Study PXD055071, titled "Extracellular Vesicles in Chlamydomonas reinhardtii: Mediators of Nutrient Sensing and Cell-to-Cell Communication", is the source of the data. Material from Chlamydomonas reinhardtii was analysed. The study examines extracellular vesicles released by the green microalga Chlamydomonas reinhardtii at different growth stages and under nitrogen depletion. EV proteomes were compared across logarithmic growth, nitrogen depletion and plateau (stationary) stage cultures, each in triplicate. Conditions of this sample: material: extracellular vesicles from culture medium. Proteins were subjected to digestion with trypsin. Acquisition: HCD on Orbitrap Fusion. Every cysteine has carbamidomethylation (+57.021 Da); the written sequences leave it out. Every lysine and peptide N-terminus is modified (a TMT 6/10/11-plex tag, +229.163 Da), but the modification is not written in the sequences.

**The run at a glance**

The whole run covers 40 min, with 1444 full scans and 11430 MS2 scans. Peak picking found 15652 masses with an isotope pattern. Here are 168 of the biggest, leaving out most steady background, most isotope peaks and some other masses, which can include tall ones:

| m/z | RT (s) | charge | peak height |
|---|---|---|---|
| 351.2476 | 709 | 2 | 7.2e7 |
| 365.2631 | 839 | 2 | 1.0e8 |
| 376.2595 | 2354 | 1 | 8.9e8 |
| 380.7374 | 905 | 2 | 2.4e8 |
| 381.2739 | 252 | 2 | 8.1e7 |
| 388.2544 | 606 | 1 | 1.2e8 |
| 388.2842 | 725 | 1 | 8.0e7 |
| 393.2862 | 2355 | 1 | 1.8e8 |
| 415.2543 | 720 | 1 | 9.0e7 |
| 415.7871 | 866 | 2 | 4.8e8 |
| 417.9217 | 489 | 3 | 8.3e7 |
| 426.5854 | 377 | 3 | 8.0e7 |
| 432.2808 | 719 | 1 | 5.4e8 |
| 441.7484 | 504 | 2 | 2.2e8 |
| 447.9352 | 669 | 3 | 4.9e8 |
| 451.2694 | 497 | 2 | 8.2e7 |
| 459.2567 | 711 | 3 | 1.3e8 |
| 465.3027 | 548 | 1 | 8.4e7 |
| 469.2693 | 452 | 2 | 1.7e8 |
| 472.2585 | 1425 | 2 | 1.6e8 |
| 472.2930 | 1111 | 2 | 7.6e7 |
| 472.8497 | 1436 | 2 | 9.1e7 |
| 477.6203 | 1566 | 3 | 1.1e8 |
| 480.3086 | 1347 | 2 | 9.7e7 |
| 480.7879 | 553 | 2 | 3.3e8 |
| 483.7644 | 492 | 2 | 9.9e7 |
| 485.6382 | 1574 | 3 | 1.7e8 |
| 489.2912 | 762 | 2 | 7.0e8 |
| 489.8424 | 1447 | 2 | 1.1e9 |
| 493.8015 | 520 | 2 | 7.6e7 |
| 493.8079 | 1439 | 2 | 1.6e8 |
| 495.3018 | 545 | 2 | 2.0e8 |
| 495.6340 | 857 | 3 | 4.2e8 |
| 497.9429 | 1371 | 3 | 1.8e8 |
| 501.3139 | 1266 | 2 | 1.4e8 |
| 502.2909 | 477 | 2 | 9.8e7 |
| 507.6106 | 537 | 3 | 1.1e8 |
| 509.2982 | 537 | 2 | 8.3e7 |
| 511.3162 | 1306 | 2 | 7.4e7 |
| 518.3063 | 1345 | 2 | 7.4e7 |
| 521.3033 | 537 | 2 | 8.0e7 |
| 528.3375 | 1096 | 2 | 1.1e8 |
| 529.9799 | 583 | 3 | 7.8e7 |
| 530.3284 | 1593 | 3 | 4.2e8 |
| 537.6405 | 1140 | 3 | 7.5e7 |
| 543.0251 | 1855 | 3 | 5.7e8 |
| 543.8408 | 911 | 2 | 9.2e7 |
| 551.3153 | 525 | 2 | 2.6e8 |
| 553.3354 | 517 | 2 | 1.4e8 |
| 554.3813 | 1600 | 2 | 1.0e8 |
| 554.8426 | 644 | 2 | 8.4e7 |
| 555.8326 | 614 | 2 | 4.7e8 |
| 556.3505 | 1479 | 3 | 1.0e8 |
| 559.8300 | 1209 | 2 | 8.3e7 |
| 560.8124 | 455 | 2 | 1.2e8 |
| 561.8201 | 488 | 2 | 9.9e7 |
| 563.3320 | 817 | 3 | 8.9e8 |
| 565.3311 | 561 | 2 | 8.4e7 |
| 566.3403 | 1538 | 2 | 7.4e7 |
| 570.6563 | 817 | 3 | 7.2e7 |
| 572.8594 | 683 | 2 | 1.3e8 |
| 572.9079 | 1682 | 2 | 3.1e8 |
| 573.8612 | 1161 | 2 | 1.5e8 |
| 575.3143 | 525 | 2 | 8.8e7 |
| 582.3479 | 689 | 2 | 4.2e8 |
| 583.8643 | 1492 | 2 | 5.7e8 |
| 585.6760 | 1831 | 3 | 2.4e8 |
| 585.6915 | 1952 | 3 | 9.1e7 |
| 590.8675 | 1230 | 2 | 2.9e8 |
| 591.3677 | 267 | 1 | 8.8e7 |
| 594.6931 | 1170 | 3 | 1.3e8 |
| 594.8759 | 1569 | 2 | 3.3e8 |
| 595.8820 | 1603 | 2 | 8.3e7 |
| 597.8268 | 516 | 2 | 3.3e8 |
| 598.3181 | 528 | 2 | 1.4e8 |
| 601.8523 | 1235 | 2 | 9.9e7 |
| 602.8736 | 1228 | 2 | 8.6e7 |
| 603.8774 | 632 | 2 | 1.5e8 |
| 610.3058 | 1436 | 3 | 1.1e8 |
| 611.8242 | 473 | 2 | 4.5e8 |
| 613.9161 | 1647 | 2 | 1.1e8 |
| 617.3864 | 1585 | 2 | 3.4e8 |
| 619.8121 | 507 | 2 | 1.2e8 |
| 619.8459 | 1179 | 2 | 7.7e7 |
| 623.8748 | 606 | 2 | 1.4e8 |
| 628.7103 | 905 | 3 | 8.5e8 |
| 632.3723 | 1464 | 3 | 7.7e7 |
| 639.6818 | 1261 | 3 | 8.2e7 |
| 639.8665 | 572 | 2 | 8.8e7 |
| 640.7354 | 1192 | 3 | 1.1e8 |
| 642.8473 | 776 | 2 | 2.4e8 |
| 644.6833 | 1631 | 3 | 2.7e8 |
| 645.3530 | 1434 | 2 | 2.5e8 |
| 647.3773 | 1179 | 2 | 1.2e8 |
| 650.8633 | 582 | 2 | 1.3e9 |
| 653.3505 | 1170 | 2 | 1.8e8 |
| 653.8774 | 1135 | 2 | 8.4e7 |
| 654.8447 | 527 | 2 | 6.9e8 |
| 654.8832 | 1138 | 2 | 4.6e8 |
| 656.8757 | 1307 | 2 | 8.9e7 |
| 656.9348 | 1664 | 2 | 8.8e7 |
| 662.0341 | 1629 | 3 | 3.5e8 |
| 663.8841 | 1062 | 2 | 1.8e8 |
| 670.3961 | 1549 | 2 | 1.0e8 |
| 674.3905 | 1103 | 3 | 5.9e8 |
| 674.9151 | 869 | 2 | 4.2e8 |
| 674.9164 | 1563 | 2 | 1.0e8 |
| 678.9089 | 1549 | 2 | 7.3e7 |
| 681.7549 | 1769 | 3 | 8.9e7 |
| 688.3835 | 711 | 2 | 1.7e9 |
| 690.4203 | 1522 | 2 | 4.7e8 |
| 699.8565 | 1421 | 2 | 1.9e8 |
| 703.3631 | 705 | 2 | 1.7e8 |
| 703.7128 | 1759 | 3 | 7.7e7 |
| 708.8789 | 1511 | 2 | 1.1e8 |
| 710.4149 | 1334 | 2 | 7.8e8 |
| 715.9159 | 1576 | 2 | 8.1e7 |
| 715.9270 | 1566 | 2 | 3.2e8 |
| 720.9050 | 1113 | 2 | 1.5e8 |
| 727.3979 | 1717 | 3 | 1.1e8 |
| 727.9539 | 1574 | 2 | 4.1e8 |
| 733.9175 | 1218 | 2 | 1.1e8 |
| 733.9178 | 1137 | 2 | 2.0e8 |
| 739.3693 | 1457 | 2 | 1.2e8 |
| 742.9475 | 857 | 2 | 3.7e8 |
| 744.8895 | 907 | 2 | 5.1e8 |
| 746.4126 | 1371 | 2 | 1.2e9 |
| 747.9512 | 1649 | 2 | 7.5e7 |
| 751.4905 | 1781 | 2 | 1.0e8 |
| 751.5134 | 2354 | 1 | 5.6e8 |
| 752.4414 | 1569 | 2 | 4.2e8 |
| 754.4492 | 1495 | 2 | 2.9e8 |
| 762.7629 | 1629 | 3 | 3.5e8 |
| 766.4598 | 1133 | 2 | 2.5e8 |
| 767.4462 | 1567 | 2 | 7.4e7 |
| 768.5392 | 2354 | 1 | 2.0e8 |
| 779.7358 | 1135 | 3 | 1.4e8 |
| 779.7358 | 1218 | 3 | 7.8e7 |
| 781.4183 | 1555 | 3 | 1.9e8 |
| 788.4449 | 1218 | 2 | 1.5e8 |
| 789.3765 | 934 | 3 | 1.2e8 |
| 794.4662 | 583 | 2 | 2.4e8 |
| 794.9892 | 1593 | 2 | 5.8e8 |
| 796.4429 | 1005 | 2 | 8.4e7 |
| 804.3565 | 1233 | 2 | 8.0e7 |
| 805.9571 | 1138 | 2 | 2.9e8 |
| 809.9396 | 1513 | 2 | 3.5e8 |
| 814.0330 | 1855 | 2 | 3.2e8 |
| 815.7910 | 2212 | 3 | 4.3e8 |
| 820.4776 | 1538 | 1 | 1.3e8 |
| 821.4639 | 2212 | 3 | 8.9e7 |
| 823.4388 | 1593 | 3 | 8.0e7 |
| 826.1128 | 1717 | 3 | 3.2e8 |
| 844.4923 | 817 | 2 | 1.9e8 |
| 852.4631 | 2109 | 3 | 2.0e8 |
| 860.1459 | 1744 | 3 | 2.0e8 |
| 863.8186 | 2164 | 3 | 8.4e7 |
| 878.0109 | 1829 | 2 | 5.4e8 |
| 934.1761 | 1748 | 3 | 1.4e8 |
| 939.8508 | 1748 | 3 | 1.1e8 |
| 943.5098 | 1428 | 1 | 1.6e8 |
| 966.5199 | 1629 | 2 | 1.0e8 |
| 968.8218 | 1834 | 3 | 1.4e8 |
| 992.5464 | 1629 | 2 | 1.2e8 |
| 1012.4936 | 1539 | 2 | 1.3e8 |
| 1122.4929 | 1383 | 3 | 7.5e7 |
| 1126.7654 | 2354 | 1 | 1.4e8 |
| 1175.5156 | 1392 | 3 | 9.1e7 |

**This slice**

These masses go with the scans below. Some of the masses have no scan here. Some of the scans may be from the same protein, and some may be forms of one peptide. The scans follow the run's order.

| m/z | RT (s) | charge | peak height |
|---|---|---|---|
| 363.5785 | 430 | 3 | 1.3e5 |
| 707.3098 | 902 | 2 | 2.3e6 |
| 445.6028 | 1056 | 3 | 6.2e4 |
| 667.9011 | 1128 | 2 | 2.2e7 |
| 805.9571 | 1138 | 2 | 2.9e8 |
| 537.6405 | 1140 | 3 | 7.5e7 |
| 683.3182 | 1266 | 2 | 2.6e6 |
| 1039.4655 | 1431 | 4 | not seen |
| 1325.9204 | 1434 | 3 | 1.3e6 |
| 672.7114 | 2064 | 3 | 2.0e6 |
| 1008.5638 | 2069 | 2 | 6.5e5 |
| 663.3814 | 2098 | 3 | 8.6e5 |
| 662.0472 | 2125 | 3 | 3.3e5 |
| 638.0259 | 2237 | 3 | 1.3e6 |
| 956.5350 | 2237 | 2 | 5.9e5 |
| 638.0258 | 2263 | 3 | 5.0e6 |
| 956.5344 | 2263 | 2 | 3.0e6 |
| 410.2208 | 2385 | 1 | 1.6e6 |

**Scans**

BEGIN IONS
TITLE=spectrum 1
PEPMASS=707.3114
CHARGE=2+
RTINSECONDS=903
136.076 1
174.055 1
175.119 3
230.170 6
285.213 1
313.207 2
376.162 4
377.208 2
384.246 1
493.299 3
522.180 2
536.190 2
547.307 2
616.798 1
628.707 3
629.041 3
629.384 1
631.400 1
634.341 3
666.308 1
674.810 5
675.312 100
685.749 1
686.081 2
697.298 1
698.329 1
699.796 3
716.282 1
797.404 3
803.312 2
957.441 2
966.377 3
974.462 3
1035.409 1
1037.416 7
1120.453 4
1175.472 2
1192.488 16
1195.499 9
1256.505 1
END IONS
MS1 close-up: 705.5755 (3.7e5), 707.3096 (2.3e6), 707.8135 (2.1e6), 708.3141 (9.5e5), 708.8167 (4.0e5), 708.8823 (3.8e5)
Assignments: 175.119 is y1+ | 716.282 is y4+ | 803.312 is y5+ | 966.377 is y6+ | 1037.416 is y7+ | 377.208 is b1+ | 376.162 is y2-NH3+ | 536.190 is y3-NH3+ | 384.246 is b2-CH4SO+ | 547.307 is b3-CH4SO+ | 634.341 is b4-CH4SO+ | 797.404 is b5-CH4SO+ | 675.312 is precursor-CH4SO++ | 136.076 is immonium Y | 230.170 is cleaved tag
Sequences that fit: {"M(ox)AYSYCW(diox)R": "40%"}
Source protein: Uncharacterized protein (CHLRE_07g321400v5, A0A2K3DJ22), if the peptide is right

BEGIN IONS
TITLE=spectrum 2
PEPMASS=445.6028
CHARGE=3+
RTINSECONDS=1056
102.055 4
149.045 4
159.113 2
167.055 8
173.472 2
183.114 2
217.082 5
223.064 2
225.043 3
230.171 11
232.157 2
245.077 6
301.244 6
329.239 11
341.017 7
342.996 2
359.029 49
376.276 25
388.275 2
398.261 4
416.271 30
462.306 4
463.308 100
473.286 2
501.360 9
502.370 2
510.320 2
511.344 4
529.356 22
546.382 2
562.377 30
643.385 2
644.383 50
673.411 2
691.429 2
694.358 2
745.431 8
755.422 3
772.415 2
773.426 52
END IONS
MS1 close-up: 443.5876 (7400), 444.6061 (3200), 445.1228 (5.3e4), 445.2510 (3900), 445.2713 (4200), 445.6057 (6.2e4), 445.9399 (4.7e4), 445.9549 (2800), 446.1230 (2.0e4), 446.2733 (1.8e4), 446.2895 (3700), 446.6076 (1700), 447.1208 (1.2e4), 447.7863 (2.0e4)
Assignments: 376.276 is y1+ | 463.308 is y2+ | 232.157 is y2++ | 562.377 is y3+ | 329.239 is b1+ | 416.271 is b2+ | 529.356 is b3+ | 644.383 is b4+ | 773.426 is b5+ | 673.411 is y4-H2O+ | 398.261 is b2-H2O+ | 511.344 is b3-H2O+ | 755.422 is b5-H2O+ | 301.244 is a1+ | 388.275 is a2+ | 501.360 is a3+ | 745.431 is a5+ | 217.082 is int(N(deam)E-CO) | 245.077 is int(N(deam)E) | 102.055 is immonium E | 230.171 is cleaved tag
Sequences that fit: {"VSIN(deam)EVSK": "99%"}
Source protein: Uncharacterized protein (CHLRE_07g321400v5, A0A2K3DJ22)

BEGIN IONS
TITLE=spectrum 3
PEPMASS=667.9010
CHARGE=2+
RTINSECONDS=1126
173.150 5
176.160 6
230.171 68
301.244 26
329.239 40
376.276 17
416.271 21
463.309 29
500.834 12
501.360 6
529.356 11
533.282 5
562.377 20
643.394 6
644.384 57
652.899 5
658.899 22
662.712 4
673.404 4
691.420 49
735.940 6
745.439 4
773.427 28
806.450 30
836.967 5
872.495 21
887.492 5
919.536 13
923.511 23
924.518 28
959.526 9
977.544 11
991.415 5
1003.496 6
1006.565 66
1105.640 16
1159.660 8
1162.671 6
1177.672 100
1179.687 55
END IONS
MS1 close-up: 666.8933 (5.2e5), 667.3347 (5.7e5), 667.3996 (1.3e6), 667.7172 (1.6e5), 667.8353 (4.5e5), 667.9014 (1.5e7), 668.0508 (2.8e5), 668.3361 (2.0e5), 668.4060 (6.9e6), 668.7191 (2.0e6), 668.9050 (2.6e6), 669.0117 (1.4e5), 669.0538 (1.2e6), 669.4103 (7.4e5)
The same neutral mass as scan 2, in a different charge state. Recurring here: scan 2's b1+, b2+, b3+, b4+, b5+, y1+, y2+ and y3+.
Assignments: 376.276 is y1+ | 463.309 is y2+ | 562.377 is y3+ | 691.420 is y4+ | 806.450 is y5+ | 919.536 is y6+ | 1006.565 is y7+ | 329.239 is b1+ | 416.271 is b2+ | 529.356 is b3+ | 644.384 is b4+ | 773.427 is b5+ | 872.495 is b6+ | 959.526 is b7+ | 673.404 is y4-H2O+ | 301.244 is a1+ | 501.360 is a3+ | 658.899 is precursor-H2O++ | 230.171 is cleaved tag
Sequences that fit: {"VSIN(deam)EVSK": "99%"}
Source protein: Uncharacterized protein (CHLRE_07g321400v5, A0A2K3DJ22)

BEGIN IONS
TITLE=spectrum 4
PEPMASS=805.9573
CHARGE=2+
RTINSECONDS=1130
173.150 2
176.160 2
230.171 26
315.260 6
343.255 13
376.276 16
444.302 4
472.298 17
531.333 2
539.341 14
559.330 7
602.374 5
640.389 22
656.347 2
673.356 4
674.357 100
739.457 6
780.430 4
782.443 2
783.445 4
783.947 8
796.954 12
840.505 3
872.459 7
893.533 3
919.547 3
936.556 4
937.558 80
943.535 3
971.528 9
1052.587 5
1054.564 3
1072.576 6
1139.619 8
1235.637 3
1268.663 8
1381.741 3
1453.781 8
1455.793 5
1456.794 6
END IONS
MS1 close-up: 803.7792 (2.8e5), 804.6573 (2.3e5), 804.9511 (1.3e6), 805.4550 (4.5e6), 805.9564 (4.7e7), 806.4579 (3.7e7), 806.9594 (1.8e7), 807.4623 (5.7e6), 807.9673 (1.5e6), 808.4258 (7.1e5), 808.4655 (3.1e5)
Assignments: 376.276 is y1+ | 539.341 is y2+ | 640.389 is y3+ | 739.457 is y4+ | 840.505 is y5+ | 937.558 is y6+ | 1052.587 is y7+ | 1139.619 is y8+ | 1268.663 is y9+ | 343.255 is b1+ | 472.298 is b2+ | 559.330 is b3+ | 674.357 is b4+ | 872.459 is b6+ | 971.528 is b7+ | 1072.576 is b8+ | 1235.637 is b9+ | 919.547 is y6-H2O+ | 656.347 is b4-H2O+ | 1054.564 is b8-H2O+ | 315.260 is a1+ | 444.302 is a2+ | 531.333 is a3+ | 943.535 is a7+ | 796.954 is precursor-H2O++ | 230.171 is cleaved tag
Sequences that fit: {"LESDPTVTYK": "99%"}
Source protein: Uncharacterized protein (CHLRE_07g321400v5, A0A2K3DJ22)

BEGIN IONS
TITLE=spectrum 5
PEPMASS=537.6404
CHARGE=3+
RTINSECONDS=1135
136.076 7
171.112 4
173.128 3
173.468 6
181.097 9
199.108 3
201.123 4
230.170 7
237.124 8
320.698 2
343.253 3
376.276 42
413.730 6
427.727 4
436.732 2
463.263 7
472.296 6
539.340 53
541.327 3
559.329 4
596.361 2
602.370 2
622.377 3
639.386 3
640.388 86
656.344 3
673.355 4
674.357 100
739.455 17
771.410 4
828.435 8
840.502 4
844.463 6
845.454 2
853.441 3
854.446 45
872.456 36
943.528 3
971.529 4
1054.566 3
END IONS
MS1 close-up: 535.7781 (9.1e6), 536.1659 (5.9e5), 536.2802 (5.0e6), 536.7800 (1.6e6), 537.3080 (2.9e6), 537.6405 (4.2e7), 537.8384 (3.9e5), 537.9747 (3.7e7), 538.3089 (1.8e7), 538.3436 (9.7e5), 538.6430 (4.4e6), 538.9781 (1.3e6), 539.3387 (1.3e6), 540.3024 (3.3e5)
Same neutral mass as scan 4, at another charge and at about the same time. The peaks in common include scan 4's b4+, b6+, b7+, y1+, y2+, y3+, y4+ and y5+.
Assignments: 376.276 is y1+ | 539.340 is y2+ | 640.388 is y3+ | 320.698 is y3++ | 739.455 is y4+ | 840.502 is y5+ | 343.253 is b1+ | 472.296 is b2+ | 559.329 is b3+ | 674.357 is b4+ | 771.410 is b5+ | 872.456 is b6+ | 971.529 is b7+ | 622.377 is y3-H2O+ | 656.344 is b4-H2O+ | 854.446 is b6-H2O+ | 1054.566 is b8-H2O+ | 844.463 is a6+ | 943.528 is a7+ | 171.112 is int(PT-CO) | 173.128 is int(TV-CO) | 181.097 is int(PT-H2O) | 199.108 is int(PT) | 201.123 is int(TV) | 136.076 is immonium Y | 230.170 is cleaved tag
Sequences that fit: {"LESDPTVTYK": "99%"}
Source protein: Uncharacterized protein (CHLRE_07g321400v5, A0A2K3DJ22)

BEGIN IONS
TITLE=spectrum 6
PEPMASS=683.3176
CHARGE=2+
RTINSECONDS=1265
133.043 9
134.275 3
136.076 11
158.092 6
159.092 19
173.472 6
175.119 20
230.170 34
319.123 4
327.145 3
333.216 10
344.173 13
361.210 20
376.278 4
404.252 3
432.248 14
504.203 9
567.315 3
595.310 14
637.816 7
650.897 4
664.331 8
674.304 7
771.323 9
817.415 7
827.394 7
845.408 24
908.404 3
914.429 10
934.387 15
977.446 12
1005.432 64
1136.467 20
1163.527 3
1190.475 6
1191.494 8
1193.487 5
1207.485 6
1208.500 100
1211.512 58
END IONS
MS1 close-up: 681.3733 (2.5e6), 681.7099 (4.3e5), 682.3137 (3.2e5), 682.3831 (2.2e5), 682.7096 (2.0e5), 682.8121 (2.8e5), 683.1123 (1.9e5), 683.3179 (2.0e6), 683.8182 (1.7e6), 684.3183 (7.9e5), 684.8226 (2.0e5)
Assignments: 175.119 is y1+ | 771.323 is y5+ | 934.387 is y6+ | 361.210 is b1+ | 432.248 is b2+ | 595.310 is b3+ | 845.408 is b5+ | 1005.432 is b6+ | 158.092 is y1-NH3+ | 344.173 is y2-NH3+ | 504.203 is y3-NH3+ | 664.331 is b4-H2O+ | 827.394 is b5-H2O+ | 333.216 is a1+ | 404.252 is a2+ | 567.315 is a3+ | 817.415 is a5+ | 977.446 is a6+ | 133.043 is immonium C(cam) | 136.076 is immonium Y | 159.092 is immonium W | 230.170 is cleaved tag
Sequences that fit: {"MAYSYCWR": "99%"}
Source protein: Uncharacterized protein (CHLRE_07g321400v5, A0A2K3DJ22)

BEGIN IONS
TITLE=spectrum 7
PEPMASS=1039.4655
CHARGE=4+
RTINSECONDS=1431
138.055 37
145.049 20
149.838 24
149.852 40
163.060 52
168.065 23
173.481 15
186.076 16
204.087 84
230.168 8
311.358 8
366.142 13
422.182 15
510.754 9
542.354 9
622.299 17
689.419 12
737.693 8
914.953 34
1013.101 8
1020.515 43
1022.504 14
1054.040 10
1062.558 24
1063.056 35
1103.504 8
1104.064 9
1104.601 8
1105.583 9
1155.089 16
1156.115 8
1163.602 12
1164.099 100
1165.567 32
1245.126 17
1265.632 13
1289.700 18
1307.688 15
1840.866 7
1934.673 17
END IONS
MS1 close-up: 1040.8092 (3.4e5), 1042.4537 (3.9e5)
Assignments: 422.182 is y3+ | 622.299 is y5+ | 1020.515 is y9+ | 542.354 is b4+ | 689.419 is b5+ | 138.055 is HexNAc fragment oxonium | 168.065 is HexNAc-2H2O oxonium | 186.076 is HexNAc-H2O oxonium | 204.087 is HexNAc oxonium | 366.142 is HexHexNAc oxonium | 1062.558 is Y0++ | 1164.099 is Y1++ | 1265.632 is Y2++ | 230.168 is cleaved tag | 1063.056 is Y0++ isotope
Sequences that fit: {"VAAAFN(HexNAc6Hex5)VSDPSTITVSCR picked at isotope +2": "90%"}
Source protein: Uncharacterized protein (CHLRE_07g321400v5, A0A2K3DJ22)

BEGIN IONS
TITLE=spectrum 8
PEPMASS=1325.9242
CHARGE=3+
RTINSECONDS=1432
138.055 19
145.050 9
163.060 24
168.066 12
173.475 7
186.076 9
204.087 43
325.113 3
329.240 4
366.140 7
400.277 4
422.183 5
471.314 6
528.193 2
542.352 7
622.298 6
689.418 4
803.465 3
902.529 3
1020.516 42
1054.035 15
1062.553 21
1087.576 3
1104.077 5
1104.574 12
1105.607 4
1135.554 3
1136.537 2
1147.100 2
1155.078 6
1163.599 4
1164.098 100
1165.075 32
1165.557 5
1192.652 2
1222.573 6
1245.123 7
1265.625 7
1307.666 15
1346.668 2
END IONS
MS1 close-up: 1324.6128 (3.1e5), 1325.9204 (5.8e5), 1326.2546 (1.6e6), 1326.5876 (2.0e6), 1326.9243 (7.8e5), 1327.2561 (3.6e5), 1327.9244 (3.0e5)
Assignments: 422.183 is y3+ | 622.298 is y5+ | 1020.516 is y9+ | 1135.554 is y10+ | 1222.573 is y11+ | 329.240 is b1+ | 400.277 is b2+ | 471.314 is b3+ | 542.352 is b4+ | 689.418 is b5+ | 803.465 is b6+ | 902.529 is b7+ | 138.055 is HexNAc fragment oxonium | 168.066 is HexNAc-2H2O oxonium | 186.076 is HexNAc-H2O oxonium | 204.087 is HexNAc oxonium | 366.140 is HexHexNAc oxonium | 528.193 is Hex2HexNAc oxonium | 1062.553 is Y0++ | 1164.098 is Y1++ | 1265.625 is Y2++ | 1346.668 is Y3++
Sequences that fit: {"VAAAFNVSDPSTITVSCR, glycosylated (about 1851 Da of glycan, composition uncertain), taking the precursor as the M+1 isotope peak": "90%"}
Source protein: Uncharacterized protein (CHLRE_07g321400v5, A0A2K3DJ22)

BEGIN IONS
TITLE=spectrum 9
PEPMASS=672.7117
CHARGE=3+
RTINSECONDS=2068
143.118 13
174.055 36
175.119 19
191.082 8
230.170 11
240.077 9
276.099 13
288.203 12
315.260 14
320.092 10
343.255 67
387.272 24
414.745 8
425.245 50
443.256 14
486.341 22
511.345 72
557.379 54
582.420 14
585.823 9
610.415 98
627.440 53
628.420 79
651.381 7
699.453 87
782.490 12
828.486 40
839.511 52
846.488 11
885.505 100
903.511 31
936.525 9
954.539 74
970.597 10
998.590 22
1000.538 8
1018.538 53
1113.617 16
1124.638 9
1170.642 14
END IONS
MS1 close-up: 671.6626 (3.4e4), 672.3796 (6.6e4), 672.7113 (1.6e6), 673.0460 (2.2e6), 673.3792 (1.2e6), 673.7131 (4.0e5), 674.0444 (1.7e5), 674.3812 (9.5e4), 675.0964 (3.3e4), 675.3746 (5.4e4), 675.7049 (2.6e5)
Assignments: 175.119 is y1+ | 288.203 is y2+ | 387.272 is y3+ | 486.341 is y4+ | 557.379 is y5+ | 628.420 is y6+ | 699.453 is y7+ | 846.488 is y8+ | 903.511 is y9+ | 1018.538 is y10+ | 343.255 is b1+ | 511.345 is b3+ | 610.415 is b4+ | 828.486 is b5+ | 885.505 is b6+ | 998.590 is b7+ | 1113.617 is b8+ | 1170.642 is b9+ | 782.490 is y8-CH4SO+ | 839.511 is y9-CH4SO+ | 954.539 is y10-CH4SO+ | 1124.638 is y12-CH4SO+ | 585.823 is y12-H2O++ | 315.260 is a1+ | 582.420 is a4+ | 970.597 is a7+ | 651.381 is precursor-CH4SO+++ | 276.099 is int(W(diox)G) | 320.092 is int(DGM(ox)) | 230.170 is cleaved tag
Sequences that fit: {"IPAVW(diox)GIDGM(ox)AAAVVLR": "90%"}
Source protein: Uncharacterized protein (CHLRE_07g321400v5, A0A2K3DJ22)

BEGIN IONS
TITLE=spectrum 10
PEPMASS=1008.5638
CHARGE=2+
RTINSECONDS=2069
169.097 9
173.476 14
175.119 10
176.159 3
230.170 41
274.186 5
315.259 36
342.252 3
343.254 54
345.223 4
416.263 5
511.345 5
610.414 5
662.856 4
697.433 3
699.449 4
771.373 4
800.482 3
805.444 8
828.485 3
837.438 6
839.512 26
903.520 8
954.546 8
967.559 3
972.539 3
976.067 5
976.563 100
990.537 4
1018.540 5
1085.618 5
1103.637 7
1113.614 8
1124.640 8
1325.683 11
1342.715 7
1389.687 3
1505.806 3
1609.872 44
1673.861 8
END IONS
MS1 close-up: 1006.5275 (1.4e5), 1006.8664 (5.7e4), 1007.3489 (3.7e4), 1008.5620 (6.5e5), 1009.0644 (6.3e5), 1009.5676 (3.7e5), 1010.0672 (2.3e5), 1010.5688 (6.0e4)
The same neutral mass as scan 9, at another charge and at about the same time. Recurring here: that scan's b3+, b4+, b5+, b8+, y1+, y7+, y9+ and y10+.
Assignments: 175.119 is y1+ | 699.449 is y7+ | 903.520 is y9+ | 1018.540 is y10+ | 1673.861 is y16+ | 837.438 is y16++ | 343.254 is b1+ | 511.345 is b3+ | 610.414 is b4+ | 828.485 is b5+ | 1113.614 is b8+ | 839.512 is y9-CH4SO+ | 1124.640 is y12-CH4SO+ | 1342.715 is y13-CH4SO+ | 1389.687 is y13-NH3+ | 1609.872 is y16-CH4SO+ | 805.444 is y16-CH4SO++ | 315.259 is a1+ | 800.482 is a5+ | 1085.618 is a8+ | 976.563 is precursor-CH4SO++ | 230.170 is cleaved tag
Sequences that fit: {"IPAVW(diox)GIDGM(ox)AAAVVLR": "90%"}
Source protein: Uncharacterized protein (CHLRE_07g321400v5, A0A2K3DJ22)

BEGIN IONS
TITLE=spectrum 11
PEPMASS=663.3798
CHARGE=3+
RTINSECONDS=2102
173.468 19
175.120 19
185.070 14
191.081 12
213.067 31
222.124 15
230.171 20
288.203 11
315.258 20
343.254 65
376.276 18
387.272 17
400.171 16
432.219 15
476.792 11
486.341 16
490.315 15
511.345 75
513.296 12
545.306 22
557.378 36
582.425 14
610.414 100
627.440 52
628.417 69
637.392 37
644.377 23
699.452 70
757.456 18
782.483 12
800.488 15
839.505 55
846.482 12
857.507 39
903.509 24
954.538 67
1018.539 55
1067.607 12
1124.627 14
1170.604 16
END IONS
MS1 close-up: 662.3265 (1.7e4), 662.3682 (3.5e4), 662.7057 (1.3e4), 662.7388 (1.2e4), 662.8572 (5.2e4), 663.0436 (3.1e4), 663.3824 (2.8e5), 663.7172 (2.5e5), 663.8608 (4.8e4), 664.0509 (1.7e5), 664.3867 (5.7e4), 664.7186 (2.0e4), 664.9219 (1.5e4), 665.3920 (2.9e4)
Compared with scan 10, the neutral mass is about 28.00 Da lighter. Shared peaks include that scan's b1+, b3+, b4+, y1+, y7+, y9+ and y10+. Moved by the same mass: that scan's b5+ to 800.488.
Assignments: 175.120 is y1+ | 288.203 is y2+ | 387.272 is y3+ | 486.341 is y4+ | 557.378 is y5+ | 628.417 is y6+ | 699.452 is y7+ | 846.482 is y8+ | 903.509 is y9+ | 1018.539 is y10+ | 343.254 is b1+ | 511.345 is b3+ | 610.414 is b4+ | 800.488 is b5+ | 857.507 is b6+ | 954.538 is y10-CH4SO+ | 782.483 is b5-H2O+ | 839.505 is b6-H2O+ | 1067.607 is b8-H2O+ | 1124.627 is b9-H2O+ | 315.258 is a1+ | 230.171 is cleaved tag
Sequences that fit: {"IPAVW(kyn)GIDGM(ox)AAAVVLR": "90%"}
Source protein: Uncharacterized protein (CHLRE_07g321400v5, A0A2K3DJ22)

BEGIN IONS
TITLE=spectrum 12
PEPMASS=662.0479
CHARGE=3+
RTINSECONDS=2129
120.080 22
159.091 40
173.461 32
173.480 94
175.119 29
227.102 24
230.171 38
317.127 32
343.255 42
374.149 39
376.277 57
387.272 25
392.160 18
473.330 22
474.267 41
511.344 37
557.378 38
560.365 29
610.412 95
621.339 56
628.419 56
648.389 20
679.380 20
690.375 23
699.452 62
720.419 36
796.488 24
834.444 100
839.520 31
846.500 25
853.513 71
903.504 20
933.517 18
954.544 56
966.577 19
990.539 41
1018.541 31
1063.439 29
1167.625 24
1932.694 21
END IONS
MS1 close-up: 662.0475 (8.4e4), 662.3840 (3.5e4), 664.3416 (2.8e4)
Compared with scan 11, this peptide measures about 4.00 Da lighter. Shared peaks include that scan's b4+, y1+, y3+, y5+, y6+, y7+, y9+ and y10+. Shifted by that mass: scan 11's b5+ to 796.488, b6+ to 853.513.
Assignments: 175.119 is y1+ | 387.272 is y3+ | 557.378 is y5+ | 628.419 is y6+ | 699.452 is y7+ | 903.504 is y9+ | 1018.541 is y10+ | 343.255 is b1+ | 511.344 is b3+ | 610.412 is b4+ | 796.488 is b5+ | 853.513 is b6+ | 954.544 is y10-CH4SO+ | 159.091 is immonium W | 230.171 is cleaved tag
Sequences that fit: {"IPAVWGIDGM(ox)AAAVVLR": "99%"}
Source protein: Uncharacterized protein (CHLRE_07g321400v5, A0A2K3DJ22)

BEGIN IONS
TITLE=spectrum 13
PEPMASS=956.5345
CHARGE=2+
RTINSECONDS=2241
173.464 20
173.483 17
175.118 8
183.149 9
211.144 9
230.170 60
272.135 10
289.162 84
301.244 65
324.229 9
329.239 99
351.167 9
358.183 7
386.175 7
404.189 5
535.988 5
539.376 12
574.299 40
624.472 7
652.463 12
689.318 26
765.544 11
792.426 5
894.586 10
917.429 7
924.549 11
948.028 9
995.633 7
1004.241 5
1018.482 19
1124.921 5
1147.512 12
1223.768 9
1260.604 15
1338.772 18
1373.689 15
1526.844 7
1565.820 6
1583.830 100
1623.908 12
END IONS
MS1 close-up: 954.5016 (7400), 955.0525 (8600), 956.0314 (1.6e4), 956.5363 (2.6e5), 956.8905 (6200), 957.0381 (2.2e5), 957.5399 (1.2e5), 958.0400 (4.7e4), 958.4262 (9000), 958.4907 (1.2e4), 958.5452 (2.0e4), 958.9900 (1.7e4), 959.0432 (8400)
Assignments: 175.118 is y1+ | 289.162 is y2+ | 404.189 is y3+ | 574.299 is y5+ | 689.318 is y6+ | 917.429 is y8+ | 1018.482 is y9+ | 1147.512 is y10+ | 1260.604 is y11+ | 1373.689 is y12+ | 1583.830 is y14+ | 792.426 is y14++ | 329.239 is b1+ | 539.376 is b3+ | 652.463 is b4+ | 765.544 is b5+ | 894.586 is b6+ | 995.633 is b7+ | 1338.772 is b10+ | 1623.908 is b13+ | 272.135 is y2-NH3+ | 386.175 is y3-H2O+ | 1565.820 is y14-H2O+ | 301.244 is a1+ | 948.028 is precursor-NH3++ | 183.149 is int(PI-CO) | 211.144 is int(PI) | 324.229 is int(PIL) | 230.170 is cleaved tag
Sequences that fit: {"VPILLETIDDLGN(deam)NR": "99%"}
Source protein: Uncharacterized protein (CHLRE_07g321400v5, A0A2K3DJ22)

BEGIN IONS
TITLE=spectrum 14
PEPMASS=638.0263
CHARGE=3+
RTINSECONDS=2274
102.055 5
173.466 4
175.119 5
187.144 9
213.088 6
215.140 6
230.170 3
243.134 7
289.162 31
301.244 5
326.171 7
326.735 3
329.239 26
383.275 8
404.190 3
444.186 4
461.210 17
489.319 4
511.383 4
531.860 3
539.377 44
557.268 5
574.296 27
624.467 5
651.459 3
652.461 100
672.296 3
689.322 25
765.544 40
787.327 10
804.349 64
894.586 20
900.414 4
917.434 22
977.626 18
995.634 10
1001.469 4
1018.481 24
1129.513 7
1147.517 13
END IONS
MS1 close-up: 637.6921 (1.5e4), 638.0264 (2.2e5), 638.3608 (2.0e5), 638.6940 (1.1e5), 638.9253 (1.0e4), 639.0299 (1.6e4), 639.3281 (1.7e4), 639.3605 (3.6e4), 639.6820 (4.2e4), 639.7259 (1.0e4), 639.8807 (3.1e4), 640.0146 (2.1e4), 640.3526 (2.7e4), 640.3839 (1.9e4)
Same neutral mass as scan 13, in a different charge state. Shared peaks include scan 13's y1+, y2+, y3+, y5+, y6+, y8+, y9+ and y10+.
Assignments: 175.119 is y1+ | 289.162 is y2+ | 404.190 is y3+ | 461.210 is y4+ | 574.296 is y5+ | 689.322 is y6+ | 804.349 is y7+ | 917.434 is y8+ | 1018.481 is y9+ | 1147.517 is y10+ | 329.239 is b1+ | 539.377 is b3+ | 652.461 is b4+ | 765.544 is b5+ | 894.586 is b6+ | 995.634 is b7+ | 444.186 is y4-NH3+ | 557.268 is y5-NH3+ | 672.296 is y6-NH3+ | 787.327 is y7-NH3+ | 900.414 is y8-NH3+ | 1129.513 is y10-H2O+ | 977.626 is b7-H2O+ | 301.244 is a1+ | 511.383 is a3+ | 624.467 is a4+ | 187.144 is int(TI-CO) | 215.140 is int(TI) | 243.134 is int(LE) | 102.055 is immonium E | 230.170 is cleaved tag
Sequences that fit: {"VPILLETIDDLGN(deam)NR": "90%", "VPILLETIDDLGNN(deam)R": "10%"}
The peaks do not settle the modification site.
Source protein: Uncharacterized protein (CHLRE_07g321400v5, A0A2K3DJ22)

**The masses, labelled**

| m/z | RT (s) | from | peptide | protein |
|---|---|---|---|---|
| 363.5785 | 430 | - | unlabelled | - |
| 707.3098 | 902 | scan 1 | M(ox)AYSYCW(diox)R (only a guess) | Uncharacterized protein (A0A2K3DJ22), if the peptide is right |
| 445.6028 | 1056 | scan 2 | VSIN(deam)EVSK | Uncharacterized protein (A0A2K3DJ22) |
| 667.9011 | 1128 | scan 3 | VSIN(deam)EVSK | Uncharacterized protein (A0A2K3DJ22) |
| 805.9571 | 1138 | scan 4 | LESDPTVTYK | Uncharacterized protein (A0A2K3DJ22) |
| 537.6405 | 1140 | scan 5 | LESDPTVTYK | Uncharacterized protein (A0A2K3DJ22) |
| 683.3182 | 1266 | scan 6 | MAYSYCWR | Uncharacterized protein (A0A2K3DJ22) |
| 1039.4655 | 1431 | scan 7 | VAAAFN(HexNAc6Hex5)VSDPSTITVSCR picked at isotope +2 | Uncharacterized protein (A0A2K3DJ22) |
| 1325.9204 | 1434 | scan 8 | VAAAFNVSDPSTITVSCR carrying about 1851 Da of N-glycan of unsettled composition, taking the precursor as the M+1 isotope peak | Uncharacterized protein (A0A2K3DJ22) |
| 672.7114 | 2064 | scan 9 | IPAVW(diox)GIDGM(ox)AAAVVLR | Uncharacterized protein (A0A2K3DJ22) |
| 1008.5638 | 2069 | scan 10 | IPAVW(diox)GIDGM(ox)AAAVVLR | Uncharacterized protein (A0A2K3DJ22) |
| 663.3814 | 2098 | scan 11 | IPAVW(kyn)GIDGM(ox)AAAVVLR | Uncharacterized protein (A0A2K3DJ22) |
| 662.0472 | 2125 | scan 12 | IPAVWGIDGM(ox)AAAVVLR | Uncharacterized protein (A0A2K3DJ22) |
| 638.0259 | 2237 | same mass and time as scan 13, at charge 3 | VPILLETIDDLGN(deam)NR | Uncharacterized protein (A0A2K3DJ22) |
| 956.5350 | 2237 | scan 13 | VPILLETIDDLGN(deam)NR | Uncharacterized protein (A0A2K3DJ22) |
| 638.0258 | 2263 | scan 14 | VPILLETIDDLGN(deam)NR (site uncertain) | Uncharacterized protein (A0A2K3DJ22) |
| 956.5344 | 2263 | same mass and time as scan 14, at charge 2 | VPILLETIDDLGN(deam)NR (site uncertain) | Uncharacterized protein (A0A2K3DJ22) |
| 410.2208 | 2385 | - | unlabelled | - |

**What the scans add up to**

- Scans 2, 3, 4, 5, 6, 7, 8, 9, 10, 11, 12, 13 and 14: 6 peptides of Uncharacterized protein (CHLRE_07g321400v5, A0A2K3DJ22). These scans cover residues 1226-1240, 1260-1267, 1413-1422, 1460-1467, 1536-1552 and 1642-1659 of its 1914 residues. Scan 1 may belong here too.